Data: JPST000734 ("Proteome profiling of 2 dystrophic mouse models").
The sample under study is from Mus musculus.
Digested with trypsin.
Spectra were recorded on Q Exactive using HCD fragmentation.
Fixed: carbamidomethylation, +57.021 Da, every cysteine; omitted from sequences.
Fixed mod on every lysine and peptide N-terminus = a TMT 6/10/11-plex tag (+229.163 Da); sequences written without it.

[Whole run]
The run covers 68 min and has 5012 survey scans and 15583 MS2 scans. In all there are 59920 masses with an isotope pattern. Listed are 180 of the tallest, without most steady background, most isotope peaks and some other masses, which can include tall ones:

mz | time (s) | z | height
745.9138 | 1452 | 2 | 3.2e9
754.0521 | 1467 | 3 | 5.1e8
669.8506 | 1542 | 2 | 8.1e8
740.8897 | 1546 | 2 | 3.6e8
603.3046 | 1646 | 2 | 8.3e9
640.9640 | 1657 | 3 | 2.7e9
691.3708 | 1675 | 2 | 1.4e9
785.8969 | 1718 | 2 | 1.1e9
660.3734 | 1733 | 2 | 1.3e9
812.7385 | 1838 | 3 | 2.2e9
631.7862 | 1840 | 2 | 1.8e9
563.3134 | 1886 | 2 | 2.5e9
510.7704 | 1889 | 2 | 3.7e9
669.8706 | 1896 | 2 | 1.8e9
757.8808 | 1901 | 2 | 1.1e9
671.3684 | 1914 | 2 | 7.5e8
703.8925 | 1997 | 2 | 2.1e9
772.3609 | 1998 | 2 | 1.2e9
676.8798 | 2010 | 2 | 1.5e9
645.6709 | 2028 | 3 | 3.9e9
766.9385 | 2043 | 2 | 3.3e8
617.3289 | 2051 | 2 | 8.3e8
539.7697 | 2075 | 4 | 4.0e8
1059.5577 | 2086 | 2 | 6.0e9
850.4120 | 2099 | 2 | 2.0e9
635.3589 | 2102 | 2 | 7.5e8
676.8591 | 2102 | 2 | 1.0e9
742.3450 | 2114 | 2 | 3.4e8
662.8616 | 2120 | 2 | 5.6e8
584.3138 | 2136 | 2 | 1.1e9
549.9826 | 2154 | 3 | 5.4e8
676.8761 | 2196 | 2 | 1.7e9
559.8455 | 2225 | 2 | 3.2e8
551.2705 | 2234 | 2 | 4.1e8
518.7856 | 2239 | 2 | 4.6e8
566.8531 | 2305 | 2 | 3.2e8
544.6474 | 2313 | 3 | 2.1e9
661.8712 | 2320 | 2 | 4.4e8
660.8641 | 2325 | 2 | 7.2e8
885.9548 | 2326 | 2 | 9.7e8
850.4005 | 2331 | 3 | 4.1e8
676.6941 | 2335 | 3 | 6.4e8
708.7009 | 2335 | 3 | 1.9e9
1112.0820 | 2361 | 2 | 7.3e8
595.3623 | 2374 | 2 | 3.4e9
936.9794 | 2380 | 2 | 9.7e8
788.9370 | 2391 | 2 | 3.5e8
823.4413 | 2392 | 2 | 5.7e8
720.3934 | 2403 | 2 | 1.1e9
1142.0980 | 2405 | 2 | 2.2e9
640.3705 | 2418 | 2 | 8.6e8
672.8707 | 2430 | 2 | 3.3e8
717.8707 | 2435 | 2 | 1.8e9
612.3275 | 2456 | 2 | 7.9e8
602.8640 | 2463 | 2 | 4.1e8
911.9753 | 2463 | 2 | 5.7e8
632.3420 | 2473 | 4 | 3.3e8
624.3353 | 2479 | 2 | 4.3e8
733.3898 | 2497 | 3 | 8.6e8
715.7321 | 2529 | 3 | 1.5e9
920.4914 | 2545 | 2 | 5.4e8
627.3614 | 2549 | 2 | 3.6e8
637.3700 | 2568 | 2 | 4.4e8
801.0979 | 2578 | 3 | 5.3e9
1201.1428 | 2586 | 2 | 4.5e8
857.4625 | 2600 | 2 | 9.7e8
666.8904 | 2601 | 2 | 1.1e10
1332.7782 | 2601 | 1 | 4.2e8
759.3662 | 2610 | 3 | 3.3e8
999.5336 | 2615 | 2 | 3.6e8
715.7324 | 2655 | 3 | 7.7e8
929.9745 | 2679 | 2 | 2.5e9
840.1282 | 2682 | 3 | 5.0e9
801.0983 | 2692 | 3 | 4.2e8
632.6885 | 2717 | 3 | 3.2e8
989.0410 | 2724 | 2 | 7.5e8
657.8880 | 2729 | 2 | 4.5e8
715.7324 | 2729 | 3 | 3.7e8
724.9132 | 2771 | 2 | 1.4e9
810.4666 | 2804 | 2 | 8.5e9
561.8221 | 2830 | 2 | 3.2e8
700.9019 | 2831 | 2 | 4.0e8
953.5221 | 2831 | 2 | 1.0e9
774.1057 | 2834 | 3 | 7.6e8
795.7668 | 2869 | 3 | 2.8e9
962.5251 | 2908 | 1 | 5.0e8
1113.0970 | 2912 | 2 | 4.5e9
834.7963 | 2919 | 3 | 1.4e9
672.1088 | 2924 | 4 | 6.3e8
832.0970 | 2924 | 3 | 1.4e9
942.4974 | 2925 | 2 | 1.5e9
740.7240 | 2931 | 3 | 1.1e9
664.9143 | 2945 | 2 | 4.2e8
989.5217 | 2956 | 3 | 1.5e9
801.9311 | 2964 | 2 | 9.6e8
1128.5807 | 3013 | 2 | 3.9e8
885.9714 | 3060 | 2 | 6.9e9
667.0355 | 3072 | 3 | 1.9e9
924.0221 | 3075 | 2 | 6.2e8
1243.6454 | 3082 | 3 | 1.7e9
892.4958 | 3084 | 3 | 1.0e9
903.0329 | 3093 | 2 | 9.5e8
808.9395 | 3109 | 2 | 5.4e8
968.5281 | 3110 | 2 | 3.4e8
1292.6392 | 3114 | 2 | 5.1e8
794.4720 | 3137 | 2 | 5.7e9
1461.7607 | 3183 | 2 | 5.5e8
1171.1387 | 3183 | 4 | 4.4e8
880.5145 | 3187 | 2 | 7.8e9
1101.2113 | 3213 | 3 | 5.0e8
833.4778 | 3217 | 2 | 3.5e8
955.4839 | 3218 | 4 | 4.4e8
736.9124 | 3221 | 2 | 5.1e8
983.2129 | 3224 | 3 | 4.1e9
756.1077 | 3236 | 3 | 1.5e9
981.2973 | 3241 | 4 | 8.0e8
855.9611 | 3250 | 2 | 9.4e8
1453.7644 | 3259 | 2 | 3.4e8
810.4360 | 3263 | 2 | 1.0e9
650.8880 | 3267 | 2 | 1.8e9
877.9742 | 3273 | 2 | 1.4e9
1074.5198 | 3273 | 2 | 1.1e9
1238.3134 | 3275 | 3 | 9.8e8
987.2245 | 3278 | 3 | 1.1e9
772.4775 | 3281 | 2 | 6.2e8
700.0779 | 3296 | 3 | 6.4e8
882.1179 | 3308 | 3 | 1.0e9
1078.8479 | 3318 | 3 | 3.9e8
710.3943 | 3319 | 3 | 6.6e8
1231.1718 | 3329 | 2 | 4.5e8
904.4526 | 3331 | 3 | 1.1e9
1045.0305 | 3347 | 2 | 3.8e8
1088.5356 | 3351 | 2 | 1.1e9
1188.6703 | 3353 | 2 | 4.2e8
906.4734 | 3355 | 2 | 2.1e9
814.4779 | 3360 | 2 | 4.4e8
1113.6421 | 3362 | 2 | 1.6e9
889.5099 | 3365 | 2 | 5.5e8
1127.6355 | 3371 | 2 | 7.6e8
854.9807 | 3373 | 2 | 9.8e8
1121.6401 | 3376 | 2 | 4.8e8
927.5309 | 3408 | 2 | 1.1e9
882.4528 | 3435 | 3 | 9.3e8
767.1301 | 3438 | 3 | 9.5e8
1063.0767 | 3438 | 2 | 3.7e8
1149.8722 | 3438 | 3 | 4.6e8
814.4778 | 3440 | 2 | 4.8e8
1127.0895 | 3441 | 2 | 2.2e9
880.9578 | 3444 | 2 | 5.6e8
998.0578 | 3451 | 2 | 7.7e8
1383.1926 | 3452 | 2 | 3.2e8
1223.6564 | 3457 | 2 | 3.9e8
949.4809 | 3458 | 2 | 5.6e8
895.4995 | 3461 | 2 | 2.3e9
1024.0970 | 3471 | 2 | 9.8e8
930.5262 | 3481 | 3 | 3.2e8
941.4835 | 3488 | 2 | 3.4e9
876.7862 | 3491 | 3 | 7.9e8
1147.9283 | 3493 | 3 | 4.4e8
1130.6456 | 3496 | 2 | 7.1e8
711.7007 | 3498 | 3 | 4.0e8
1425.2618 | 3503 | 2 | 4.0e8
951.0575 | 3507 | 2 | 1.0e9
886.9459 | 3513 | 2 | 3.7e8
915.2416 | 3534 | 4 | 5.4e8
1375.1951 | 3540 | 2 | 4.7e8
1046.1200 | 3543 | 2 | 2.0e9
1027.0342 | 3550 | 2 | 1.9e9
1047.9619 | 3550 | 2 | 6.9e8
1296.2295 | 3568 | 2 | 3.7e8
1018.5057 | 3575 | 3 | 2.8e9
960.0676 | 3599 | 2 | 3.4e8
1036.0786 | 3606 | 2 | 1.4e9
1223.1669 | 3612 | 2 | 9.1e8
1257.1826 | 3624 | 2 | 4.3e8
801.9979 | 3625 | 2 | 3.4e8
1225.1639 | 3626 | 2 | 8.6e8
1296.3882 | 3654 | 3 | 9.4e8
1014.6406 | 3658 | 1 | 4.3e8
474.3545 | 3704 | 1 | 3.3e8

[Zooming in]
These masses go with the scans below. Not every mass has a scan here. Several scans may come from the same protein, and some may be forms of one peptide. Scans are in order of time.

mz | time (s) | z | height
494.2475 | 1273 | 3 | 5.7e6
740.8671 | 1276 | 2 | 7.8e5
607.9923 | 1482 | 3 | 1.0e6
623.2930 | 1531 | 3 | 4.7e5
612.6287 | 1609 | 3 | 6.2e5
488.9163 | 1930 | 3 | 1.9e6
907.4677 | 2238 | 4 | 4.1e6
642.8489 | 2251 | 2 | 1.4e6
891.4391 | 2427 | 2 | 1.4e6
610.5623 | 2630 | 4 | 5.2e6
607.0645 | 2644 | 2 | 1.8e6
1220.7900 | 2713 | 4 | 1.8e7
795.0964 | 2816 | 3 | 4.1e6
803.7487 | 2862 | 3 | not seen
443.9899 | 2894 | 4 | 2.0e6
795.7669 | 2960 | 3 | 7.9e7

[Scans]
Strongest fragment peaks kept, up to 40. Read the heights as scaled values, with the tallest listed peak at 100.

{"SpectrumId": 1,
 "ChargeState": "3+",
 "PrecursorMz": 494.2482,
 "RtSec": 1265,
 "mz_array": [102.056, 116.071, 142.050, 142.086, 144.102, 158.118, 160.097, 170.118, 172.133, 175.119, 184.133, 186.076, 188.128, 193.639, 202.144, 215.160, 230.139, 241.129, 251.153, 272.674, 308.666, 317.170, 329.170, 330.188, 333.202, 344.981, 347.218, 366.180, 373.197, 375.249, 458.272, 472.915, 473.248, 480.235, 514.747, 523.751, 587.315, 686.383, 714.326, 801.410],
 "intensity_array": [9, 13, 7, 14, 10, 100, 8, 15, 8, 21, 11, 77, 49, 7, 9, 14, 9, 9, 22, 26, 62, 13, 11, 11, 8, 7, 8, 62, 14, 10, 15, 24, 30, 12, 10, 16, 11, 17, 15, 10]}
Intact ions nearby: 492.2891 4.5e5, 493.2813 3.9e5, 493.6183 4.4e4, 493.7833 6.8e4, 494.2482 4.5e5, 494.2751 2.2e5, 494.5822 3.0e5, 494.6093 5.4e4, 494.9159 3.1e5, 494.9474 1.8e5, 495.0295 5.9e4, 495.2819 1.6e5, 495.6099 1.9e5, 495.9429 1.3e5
Matched peaks:
- 175.12: y1
- 193.64: b1 2+
- 251.15: b2 2+
- 308.67: b3 2+
- 366.18: b4 2+
- 480.24: b6 2+
- 523.75: b7 2+
- 458.27: y4-CH4SO
- 587.32: y5-CH4SO
- 686.38: y6-CH4SO
- 801.41: y7-CH4SO
- 714.33: b4-NH3
- 514.75: b7-H2O 2+
- 472.92: precursor-CH4SO 3+
- 102.06: imm. E
- 473.25: precursor-CH4SO 3+ isotope
Putative peptide: RDDDVESIM[+15.9949]R
Confidence in the match: almost certain
Protein: Myosin XVIIIb (Myo18b, E9PV66)

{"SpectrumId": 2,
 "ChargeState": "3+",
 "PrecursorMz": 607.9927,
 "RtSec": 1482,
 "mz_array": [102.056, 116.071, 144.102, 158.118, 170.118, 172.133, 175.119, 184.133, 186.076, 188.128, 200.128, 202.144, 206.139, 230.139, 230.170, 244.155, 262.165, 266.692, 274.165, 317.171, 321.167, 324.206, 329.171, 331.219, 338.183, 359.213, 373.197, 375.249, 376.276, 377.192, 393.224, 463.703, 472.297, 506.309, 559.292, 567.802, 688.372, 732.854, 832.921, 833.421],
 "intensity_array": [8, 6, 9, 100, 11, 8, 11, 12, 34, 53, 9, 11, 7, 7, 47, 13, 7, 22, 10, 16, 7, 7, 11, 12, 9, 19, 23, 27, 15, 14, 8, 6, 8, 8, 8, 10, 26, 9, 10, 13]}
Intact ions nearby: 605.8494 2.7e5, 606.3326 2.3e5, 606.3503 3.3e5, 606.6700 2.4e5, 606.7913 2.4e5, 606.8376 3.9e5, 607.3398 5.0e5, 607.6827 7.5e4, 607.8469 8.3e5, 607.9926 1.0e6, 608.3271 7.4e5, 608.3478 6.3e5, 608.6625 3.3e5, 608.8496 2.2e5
Matched peaks:
- 376.28: y1
- 266.69: y2 2+
- 324.21: y3 2+
- 567.80: y7 2+
- 359.21: b1
- 472.30: b2
- 688.37: b4
- 559.29: y7-NH3 2+
- 331.22: a1
- 102.06: imm. E
- 230.17: whole tag
Putative peptide: ELTDQTEEDRK
Confidence in the match: more likely than not

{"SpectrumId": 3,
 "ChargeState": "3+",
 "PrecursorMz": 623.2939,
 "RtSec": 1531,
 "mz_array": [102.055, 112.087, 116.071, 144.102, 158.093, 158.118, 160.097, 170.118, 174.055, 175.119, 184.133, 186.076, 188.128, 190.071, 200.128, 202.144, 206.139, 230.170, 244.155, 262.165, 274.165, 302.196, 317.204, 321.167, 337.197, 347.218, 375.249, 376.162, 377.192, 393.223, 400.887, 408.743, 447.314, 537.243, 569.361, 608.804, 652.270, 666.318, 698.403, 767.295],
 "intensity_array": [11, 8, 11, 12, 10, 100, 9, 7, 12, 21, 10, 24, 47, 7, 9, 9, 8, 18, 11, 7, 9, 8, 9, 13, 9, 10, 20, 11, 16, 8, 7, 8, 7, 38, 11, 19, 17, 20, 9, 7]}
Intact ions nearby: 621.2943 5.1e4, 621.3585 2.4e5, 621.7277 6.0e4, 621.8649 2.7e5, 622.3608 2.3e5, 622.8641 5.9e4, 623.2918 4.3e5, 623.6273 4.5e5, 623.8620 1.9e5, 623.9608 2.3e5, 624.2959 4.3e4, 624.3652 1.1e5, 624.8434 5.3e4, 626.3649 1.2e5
Matched peaks:
- 175.12: y1
- 537.24: y4
- 652.27: y5
- 767.30: y6
- 317.20: b1
- 608.80: b8 2+
- 666.32: b9 2+
- 158.09: y1-NH3
- 376.16: y2-NH3
- 569.36: b3-NH3
- 698.40: b4-NH3
- 102.06: imm. E
- 112.09: imm. R-NH3
- 230.17: whole tag
Putative peptide: SLREEQEDDGSW[+31.9898]R
Confidence in the match: about even
Protein: GRB10-interacting GYF protein 1 (Gigyf1, Q99MR1), if the peptide is right

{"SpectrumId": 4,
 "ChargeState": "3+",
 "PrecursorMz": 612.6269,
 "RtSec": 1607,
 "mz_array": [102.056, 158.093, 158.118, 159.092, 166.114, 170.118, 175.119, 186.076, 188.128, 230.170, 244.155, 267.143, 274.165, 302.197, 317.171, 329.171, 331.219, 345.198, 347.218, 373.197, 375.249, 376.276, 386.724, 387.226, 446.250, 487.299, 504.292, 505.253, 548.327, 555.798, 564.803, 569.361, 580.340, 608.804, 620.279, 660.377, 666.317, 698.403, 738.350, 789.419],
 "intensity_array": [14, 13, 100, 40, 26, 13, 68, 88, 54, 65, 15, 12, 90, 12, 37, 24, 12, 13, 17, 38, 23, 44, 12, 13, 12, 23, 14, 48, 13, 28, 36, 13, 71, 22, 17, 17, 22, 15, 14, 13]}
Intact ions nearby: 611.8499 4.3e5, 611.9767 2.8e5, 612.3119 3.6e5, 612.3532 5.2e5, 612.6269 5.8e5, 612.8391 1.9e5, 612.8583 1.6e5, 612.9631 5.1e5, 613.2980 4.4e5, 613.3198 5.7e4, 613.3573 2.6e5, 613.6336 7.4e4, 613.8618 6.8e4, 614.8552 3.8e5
Matched peaks:
- 175.12: y1
- 505.25: y4
- 620.28: y5
- 608.80: b8 2+
- 666.32: b9 2+
- 738.35: b11 2+
- 158.09: y1-NH3
- 569.36: b3-NH3
- 698.40: b4-NH3
- 102.06: imm. E
- 159.09: imm. W
- 230.17: whole tag
Putative peptide: SLREEQEDDGSWR
Confidence in the match: highly likely
Protein: GRB10-interacting GYF protein 1 (Gigyf1, Q99MR1)

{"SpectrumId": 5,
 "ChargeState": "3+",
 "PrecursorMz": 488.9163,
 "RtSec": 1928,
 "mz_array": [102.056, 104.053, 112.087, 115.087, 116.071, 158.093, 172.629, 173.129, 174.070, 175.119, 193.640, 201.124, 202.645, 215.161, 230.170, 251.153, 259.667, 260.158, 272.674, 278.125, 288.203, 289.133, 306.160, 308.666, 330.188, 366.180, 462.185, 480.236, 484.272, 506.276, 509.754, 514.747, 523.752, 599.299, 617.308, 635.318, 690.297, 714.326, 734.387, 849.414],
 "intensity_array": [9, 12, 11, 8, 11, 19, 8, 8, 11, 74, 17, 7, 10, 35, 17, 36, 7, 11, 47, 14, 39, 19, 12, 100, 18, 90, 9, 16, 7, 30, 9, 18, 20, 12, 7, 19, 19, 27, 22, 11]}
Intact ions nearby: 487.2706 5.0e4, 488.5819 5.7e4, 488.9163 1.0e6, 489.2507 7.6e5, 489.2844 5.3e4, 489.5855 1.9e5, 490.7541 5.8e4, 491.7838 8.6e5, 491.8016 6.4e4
Against scan 1, this peptide measures about 16.00 Da lighter. Shared peaks include that scan's b1 2+, b2 2+, b3 2+, b4 2+, b6 2+, b7 2+ and y1.
Matched peaks:
- 175.12: y1
- 306.16: y2
- 506.28: y4
- 635.32: y5
- 734.39: y6
- 849.41: y7
- 193.64: b1 2+
- 251.15: b2 2+
- 308.67: b3 2+
- 366.18: b4 2+
- 480.24: b6 2+
- 523.75: b7 2+
- 158.09: y1-NH3
- 289.13: y2-NH3
- 617.31: y5-H2O
- 484.27: b2-NH3
- 599.30: b3-NH3
- 714.33: b4-NH3
- 514.75: b7-H2O 2+
- 173.13: int(SI-CO)
- 201.12: int(SI)
- 102.06: imm. E
- 104.05: imm. M
- 112.09: imm. R-NH3
- 230.17: whole tag
Putative peptide: RDDDVESIMR
Confidence in the match: almost certain
Protein: Myosin XVIIIb (Myo18b, E9PV66)

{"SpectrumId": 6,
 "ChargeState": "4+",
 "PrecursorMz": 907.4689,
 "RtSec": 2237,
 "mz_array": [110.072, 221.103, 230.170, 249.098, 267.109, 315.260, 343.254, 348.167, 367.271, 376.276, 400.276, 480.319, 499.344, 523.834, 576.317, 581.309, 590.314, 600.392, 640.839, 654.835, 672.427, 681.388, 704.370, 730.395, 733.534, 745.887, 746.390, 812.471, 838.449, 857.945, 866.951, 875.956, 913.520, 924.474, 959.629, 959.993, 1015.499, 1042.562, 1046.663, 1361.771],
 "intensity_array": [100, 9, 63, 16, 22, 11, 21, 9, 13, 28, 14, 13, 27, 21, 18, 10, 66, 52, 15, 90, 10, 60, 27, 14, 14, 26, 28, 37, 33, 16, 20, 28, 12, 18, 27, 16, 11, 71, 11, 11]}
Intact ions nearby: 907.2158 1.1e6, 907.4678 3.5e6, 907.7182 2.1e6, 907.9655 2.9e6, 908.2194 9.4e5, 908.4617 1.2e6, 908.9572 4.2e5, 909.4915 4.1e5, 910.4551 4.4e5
Matched peaks:
- 376.28: y1
- 733.53: y2
- 367.27: y2 2+
- 959.63: y4
- 480.32: y4 2+
- 1046.66: y5
- 523.83: y5 2+
- 1361.77: y8
- 681.39: y8 2+
- 838.45: y11 2+
- 924.47: y13 2+
- 959.99: y14 2+
- 343.25: b1
- 400.28: b2
- 499.34: b3
- 600.39: b4
- 812.47: b6
- 913.52: b7
- 1042.56: b8
- 590.31: b9 2+
- 654.84: b10 2+
- 704.37: b11 2+
- 730.40: y9-NH3 2+
- 1015.50: y15-NH3 2+
- 581.31: b9-H2O 2+
- 745.89: b12-H2O 2+
- 315.26: a1
- 249.10: int(EH-H2O)
- 267.11: int(EH)
- 110.07: imm. H
- 230.17: whole tag
- 746.39: b12-H2O 2+ isotope
Putative peptide: IGVTPDTEHEVTAQAGDAQDGEESPEKK via the M+1 peak
Confidence in the match: almost certain
Protein: ADP-ribosylhydrolase like 1 (Adprhl1, A0A0N4SVK8)

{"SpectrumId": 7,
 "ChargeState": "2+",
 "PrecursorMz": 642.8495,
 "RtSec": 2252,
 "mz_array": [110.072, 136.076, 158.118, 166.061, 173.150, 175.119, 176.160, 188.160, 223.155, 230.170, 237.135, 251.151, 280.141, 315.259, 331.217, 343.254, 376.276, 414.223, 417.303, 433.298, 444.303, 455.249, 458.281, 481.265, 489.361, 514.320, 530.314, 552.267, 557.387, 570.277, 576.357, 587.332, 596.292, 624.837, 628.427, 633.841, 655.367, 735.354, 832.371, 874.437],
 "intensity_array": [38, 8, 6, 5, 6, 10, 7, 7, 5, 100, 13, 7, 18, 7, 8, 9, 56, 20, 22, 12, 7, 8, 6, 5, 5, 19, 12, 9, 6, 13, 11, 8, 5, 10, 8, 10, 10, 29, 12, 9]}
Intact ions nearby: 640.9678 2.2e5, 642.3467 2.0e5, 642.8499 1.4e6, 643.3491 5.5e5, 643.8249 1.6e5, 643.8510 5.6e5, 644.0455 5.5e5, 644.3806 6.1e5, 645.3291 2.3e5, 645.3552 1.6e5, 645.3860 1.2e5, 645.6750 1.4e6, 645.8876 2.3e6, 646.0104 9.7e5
Matched peaks:
- 376.28: y1
- 489.36: y2
- 343.25: b1
- 315.26: a1
- 633.84: precursor-H2O 2+
- 230.17: whole tag
Putative peptide: LGDDQLK with a calcium ion in place of two protons (+37.947 Da); the site is not settled
Confidence in the match: about even
Protein: Acyl-Coenzyme A dehydrogenase family, member 12 (Acad12, D3Z7X0), if the peptide is right

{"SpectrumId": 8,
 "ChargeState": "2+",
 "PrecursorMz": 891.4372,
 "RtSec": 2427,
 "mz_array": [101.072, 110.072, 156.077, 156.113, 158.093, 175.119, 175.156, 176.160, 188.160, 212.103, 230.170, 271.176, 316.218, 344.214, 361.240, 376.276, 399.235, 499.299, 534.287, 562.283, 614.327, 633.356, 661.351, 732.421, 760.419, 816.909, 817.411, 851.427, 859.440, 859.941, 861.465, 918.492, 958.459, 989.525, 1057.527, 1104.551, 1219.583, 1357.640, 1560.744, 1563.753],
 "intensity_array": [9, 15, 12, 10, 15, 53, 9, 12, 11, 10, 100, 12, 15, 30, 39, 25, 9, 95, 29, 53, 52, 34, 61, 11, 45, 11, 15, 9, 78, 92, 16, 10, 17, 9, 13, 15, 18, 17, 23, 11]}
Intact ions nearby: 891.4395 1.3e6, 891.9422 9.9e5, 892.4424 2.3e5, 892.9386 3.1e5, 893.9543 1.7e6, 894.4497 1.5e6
Matched peaks:
- 175.12: y1
- 344.21: b1
- 562.28: b2
- 661.35: b3
- 760.42: b4
- 861.47: b5
- 918.49: b6
- 989.53: b7
- 1104.55: b8
- 1219.58: b9
- 158.09: y1-NH3
- 271.18: y2-NH3
- 399.24: y3-NH3
- 499.30: y4-CH4SO
- 614.33: y5-CH4SO
- 958.46: y9-CH4SO
- 1057.53: y10-CH4SO
- 316.22: a1
- 534.29: a2
- 633.36: a3
- 732.42: a4
- 859.44: precursor-CH4SO 2+
- 101.07: imm. Q
- 230.17: whole tag
- 859.94: precursor-CH4SO 2+ isotope
Putative peptide: NW[+31.9898]VVTGADDM[+15.9949]QIR
Confidence in the match: highly likely
Protein: Coatomer subunit beta' (Copb2, O55029)

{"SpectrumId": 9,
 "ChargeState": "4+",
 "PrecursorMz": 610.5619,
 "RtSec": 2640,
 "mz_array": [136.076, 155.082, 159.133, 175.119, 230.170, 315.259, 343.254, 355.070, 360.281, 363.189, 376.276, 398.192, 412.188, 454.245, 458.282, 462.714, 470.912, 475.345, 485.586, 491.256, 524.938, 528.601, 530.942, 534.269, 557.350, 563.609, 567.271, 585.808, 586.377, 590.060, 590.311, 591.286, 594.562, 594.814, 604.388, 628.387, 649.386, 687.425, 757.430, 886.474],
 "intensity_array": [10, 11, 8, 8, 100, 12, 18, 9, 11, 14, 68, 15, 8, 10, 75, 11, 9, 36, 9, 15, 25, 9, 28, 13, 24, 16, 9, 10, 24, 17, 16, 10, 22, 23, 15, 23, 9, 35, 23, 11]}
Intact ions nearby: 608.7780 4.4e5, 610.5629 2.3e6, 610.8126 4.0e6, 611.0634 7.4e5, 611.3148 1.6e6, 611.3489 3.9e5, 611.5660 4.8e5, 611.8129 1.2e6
Matched peaks:
- 376.28: y1
- 475.35: y2
- 343.25: b1
- 458.28: b2
- 557.35: b3
- 628.39: b4
- 757.43: b5
- 886.47: b6
- 315.26: a1
- 594.56: precursor-CH4SO 4+
- 136.08: imm. Y
- 230.17: whole tag
- 594.81: precursor-CH4SO 4+ isotope
Putative peptide: IDVAEEEKYDM[+15.9949]EVK with a calcium ion in place of two protons (+37.947 Da); the site is not settled
Confidence in the match: highly likely
Protein: Troponin I, fast skeletal muscle (Tnni2, P13412)

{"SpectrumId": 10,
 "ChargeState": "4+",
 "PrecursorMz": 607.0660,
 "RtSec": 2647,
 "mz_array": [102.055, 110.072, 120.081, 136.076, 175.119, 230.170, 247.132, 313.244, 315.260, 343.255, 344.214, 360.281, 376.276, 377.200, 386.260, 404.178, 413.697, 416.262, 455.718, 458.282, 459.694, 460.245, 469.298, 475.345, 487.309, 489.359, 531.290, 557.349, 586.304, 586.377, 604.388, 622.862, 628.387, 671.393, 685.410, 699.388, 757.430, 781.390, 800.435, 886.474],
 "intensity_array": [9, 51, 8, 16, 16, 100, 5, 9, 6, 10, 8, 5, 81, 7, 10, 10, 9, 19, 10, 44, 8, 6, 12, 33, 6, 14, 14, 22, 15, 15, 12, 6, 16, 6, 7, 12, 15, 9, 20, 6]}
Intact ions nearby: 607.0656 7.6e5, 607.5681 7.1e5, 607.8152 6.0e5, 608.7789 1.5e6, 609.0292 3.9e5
Compared with scan 9, the neutral mass is about 13.98 Da lighter. Shared peaks include scan 9's b1, b2, b3, b4, y1 and y2.
Matched peaks:
- 376.28: y1
- 475.35: y2
- 604.39: y3
- 343.26: b1
- 458.28: b2
- 557.35: b3
- 628.39: b4
- 781.39: b5
- 586.38: y3-H2O
- 315.26: a1
- 102.06: imm. E
- 136.08: imm. Y
- 230.17: whole tag
Putative peptide: IDVAEEEKYDM[+15.9949]EVK with an aluminium ion in place of three protons (+23.958 Da) (unlocalised)
Confidence in the match: highly likely
Protein: Troponin I, fast skeletal muscle (Tnni2, P13412)

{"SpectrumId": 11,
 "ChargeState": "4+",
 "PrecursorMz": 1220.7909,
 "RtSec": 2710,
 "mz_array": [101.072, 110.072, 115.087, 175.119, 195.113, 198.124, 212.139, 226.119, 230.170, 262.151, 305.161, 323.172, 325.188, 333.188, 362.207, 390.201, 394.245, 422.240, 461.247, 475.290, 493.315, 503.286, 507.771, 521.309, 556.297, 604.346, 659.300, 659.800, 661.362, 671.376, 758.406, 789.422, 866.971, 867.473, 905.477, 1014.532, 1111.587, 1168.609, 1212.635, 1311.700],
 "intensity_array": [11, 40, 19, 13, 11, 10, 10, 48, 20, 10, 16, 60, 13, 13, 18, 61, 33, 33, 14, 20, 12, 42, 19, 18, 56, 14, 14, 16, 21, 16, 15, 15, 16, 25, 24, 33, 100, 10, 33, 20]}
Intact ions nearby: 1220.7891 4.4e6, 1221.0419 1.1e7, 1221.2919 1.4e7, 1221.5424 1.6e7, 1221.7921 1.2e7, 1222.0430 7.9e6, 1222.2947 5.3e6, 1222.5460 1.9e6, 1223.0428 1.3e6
Matched peaks:
- 175.12: y1
- 262.15: y2
- 333.19: y3
- 461.25: y4
- 661.36: y6
- 789.42: y7
- 1014.53: y9
- 507.77: y9 2+
- 1111.59: y10
- 556.30: y10 2+
- 1212.64: y11
- 1311.70: y12
- 866.97: y16 2+
- 390.20: b1
- 503.29: b2
- 671.38: b4
- 758.41: b5
- 905.48: b6
- 659.30: b9 2+
- 362.21: a1
- 475.29: a2
- 195.11: int(PP)
- 198.12: int(PQ-CO)
- 226.12: int(PQ)
- 323.17: int(PPQ)
- 325.19: int(PQV)
- 422.24: int(PPQV)
- 521.31: int(PPQVV)
- 101.07: imm. Q
- 110.07: imm. H
- 230.17: whole tag
- 659.80: b9 2+ isotope
- 867.47: y16 2+ isotope
Putative peptide: CIPASFHCDEESDCPDRSDEFGCM[+15.9949]PPQVVTPPQQSIQASR
Confidence in the match: highly likely
Protein: Basement membrane-specific heparan sulfate proteoglycan core protein (Hspg2, Q05793)

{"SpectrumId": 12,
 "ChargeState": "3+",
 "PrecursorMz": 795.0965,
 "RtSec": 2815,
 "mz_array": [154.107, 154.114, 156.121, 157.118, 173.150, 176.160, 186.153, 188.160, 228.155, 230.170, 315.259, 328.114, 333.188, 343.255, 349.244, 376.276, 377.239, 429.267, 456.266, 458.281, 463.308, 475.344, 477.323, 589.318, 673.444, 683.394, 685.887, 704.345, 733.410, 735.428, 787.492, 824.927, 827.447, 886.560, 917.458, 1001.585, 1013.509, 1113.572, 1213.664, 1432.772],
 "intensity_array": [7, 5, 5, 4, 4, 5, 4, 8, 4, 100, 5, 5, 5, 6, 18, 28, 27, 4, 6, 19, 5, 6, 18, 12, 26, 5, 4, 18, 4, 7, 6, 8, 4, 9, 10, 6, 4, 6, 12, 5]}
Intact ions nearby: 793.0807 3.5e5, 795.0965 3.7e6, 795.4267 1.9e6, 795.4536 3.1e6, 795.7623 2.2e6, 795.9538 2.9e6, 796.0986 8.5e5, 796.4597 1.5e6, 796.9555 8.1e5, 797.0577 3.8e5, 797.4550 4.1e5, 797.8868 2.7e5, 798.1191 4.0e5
Matched peaks:
- 376.28: y1
- 475.34: y2
- 343.26: b1
- 458.28: b2
- 733.41: y4-H2O
- 315.26: a1
- 230.17: whole tag
Putative peptide: IDVAEEEKYD[-18.0106]M[+15.9949]EVK
Confidence in the match: less likely
Other contenders: IDVAEEEKYDM[+15.9949]E[-18.0106]VK, less likely
Protein: Troponin I, fast skeletal muscle (Tnni2, P13412), if the peptide is right

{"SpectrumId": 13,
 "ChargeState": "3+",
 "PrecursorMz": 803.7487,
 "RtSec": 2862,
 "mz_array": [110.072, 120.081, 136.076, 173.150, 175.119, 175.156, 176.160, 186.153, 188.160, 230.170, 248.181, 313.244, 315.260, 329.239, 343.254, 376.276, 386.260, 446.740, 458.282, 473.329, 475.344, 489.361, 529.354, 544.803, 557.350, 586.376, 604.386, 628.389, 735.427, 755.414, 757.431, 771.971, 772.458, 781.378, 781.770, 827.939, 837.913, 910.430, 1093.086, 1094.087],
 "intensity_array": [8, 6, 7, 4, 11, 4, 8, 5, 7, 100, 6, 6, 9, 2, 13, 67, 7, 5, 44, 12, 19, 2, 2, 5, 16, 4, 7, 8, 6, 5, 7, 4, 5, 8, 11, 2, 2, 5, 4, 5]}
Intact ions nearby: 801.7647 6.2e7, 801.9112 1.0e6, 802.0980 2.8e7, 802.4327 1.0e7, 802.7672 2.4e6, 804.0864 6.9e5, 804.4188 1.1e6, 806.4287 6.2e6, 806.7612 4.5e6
Relative to scan 10, this peptide measures about 16.01 Da lighter. Recurring here: that scan's b1, b2, b3, b4, y1, y2 and y3.
Matched peaks:
- 376.28: y1
- 475.34: y2
- 604.39: y3
- 735.43: y4
- 343.25: b1
- 458.28: b2
- 557.35: b3
- 628.39: b4
- 910.43: b6
- 837.91: b10 2+
- 586.38: y3-H2O
- 315.26: a1
- 529.35: a3
- 136.08: imm. Y
- 230.17: whole tag
Putative peptide: IDVAEEEKYDMEVK with an aluminium ion in place of three protons (+23.958 Da) (unlocalised)
Confidence in the match: highly likely
Protein: Troponin I, fast skeletal muscle (Tnni2, P13412)

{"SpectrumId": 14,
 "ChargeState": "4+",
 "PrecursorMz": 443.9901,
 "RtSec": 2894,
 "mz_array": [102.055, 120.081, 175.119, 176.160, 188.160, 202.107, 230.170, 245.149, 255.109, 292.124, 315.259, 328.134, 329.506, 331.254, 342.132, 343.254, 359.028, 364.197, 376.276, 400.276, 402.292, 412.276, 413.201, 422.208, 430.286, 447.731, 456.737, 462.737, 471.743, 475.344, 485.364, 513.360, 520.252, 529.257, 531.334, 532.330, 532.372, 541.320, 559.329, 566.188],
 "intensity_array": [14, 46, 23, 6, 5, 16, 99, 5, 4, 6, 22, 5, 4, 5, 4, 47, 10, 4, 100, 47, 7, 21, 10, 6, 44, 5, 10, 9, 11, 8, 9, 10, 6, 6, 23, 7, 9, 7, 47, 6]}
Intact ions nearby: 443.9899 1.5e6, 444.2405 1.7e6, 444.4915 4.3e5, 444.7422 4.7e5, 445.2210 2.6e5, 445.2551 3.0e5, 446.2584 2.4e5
Matched peaks:
- 376.28: y1
- 475.34: y2
- 343.25: b1
- 430.29: b2
- 559.33: b3
- 412.28: b2-H2O
- 541.32: b3-H2O
- 315.26: a1
- 402.29: a2
- 531.33: a3
- 102.06: imm. E
- 230.17: whole tag
Putative peptide: LSEIDVSTEGVK with a calcium ion in place of two protons (+37.947 Da) (unlocalised)
Confidence in the match: highly likely
Protein: EF-hand domain-containing protein D2 (Efhd2, Q9D8Y0)

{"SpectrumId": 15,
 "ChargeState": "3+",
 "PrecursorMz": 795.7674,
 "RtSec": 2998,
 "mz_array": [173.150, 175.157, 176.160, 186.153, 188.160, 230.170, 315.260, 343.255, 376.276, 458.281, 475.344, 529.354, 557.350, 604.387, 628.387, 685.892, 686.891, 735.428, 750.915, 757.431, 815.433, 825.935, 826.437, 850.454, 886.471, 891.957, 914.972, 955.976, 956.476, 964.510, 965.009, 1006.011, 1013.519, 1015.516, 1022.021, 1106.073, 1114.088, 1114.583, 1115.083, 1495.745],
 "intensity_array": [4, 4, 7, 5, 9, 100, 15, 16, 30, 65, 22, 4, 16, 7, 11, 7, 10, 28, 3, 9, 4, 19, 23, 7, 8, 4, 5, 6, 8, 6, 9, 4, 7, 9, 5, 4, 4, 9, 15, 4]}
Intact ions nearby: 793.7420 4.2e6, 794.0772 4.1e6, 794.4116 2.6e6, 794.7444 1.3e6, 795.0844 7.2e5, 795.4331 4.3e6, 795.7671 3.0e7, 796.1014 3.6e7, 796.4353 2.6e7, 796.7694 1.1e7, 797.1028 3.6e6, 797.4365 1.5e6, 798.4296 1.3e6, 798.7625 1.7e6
Against scan 13, the neutral mass is about 23.94 Da lighter. The peaks in common include scan 13's b1, b2, b3, b4, y1, y2, y3 and y4. Shifted by that mass, divided by the ion's charge: that scan's b6 to 886.47, b10 2+ to 825.94.
Matched peaks:
- 376.28: y1
- 475.34: y2
- 604.39: y3
- 735.43: y4
- 850.45: y5
- 1013.52: y6
- 685.89: y7 2+
- 914.97: y11 2+
- 964.51: y12 2+
- 1022.02: y13 2+
- 343.26: b1
- 458.28: b2
- 557.35: b3
- 628.39: b4
- 757.43: b5
- 886.47: b6
- 1015.52: b7
- 686.89: b8 2+
- 825.94: b10 2+
- 955.98: b12 2+
- 315.26: a1
- 529.35: a3
- 230.17: whole tag
- 826.44: b10 2+ isotope
- 956.48: b12 2+ isotope
- 965.01: y12 2+ isotope
Putative peptide: IDVAEEEKYDMEVK
Confidence in the match: almost certain
Protein: Troponin I, fast skeletal muscle (Tnni2, P13412)

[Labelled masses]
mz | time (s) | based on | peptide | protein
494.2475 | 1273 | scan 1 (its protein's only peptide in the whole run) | RDDDVESIM[+15.9949]R | Myo18b (rests on one peptide)
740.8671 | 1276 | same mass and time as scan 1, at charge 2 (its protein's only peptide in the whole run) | RDDDVESIM[+15.9949]R | Myo18b (rests on one peptide)
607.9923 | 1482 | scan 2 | ELTDQTEEDRK (uncertain) | -
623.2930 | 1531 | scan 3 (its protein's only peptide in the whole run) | SLREEQEDDGSW[+31.9898]R (only a guess) | Gigyf1, if the peptide is right (rests on one peptide)
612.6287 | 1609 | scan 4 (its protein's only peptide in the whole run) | SLREEQEDDGSWR | Gigyf1 (rests on one peptide)
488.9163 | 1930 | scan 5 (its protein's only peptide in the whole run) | RDDDVESIMR | Myo18b (rests on one peptide)
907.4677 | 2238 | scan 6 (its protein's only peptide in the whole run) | IGVTPDTEHEVTAQAGDAQDGEESPEKK via the M+1 peak | Adprhl1 (rests on one peptide)
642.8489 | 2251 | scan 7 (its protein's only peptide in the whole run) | LGDDQLK plus a calcium ion in place of two protons (+37.947 Da), site not determined (uncertain) | Acad12, if the peptide is right (rests on one peptide)
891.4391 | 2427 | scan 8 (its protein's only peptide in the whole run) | NW[+31.9898]VVTGADDM[+15.9949]QIR | Copb2 (rests on one peptide)
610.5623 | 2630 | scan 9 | IDVAEEEKYDM[+15.9949]EVK with a calcium ion in place of two protons (+37.947 Da); the site is not settled | Tnni2
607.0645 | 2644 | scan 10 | IDVAEEEKYDM[+15.9949]EVK + an aluminium ion in place of three protons (+23.958 Da) (site open) | Tnni2
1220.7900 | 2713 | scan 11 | CIPASFHCDEESDCPDRSDEFGCM[+15.9949]PPQVVTPPQQSIQASR | Hspg2
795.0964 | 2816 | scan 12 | IDVAEEEKYD[-18.0106]M[+15.9949]EVK (only a guess) | Tnni2, if the peptide is right
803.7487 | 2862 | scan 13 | IDVAEEEKYDMEVK with an aluminium ion in place of three protons (+23.958 Da); the site is not settled | Tnni2
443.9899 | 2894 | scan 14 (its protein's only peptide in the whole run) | LSEIDVSTEGVK and a calcium ion in place of two protons (+37.947 Da), position not fixed by the fragments | Efhd2 (rests on one peptide)
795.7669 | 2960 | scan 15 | IDVAEEEKYDMEVK | Tnni2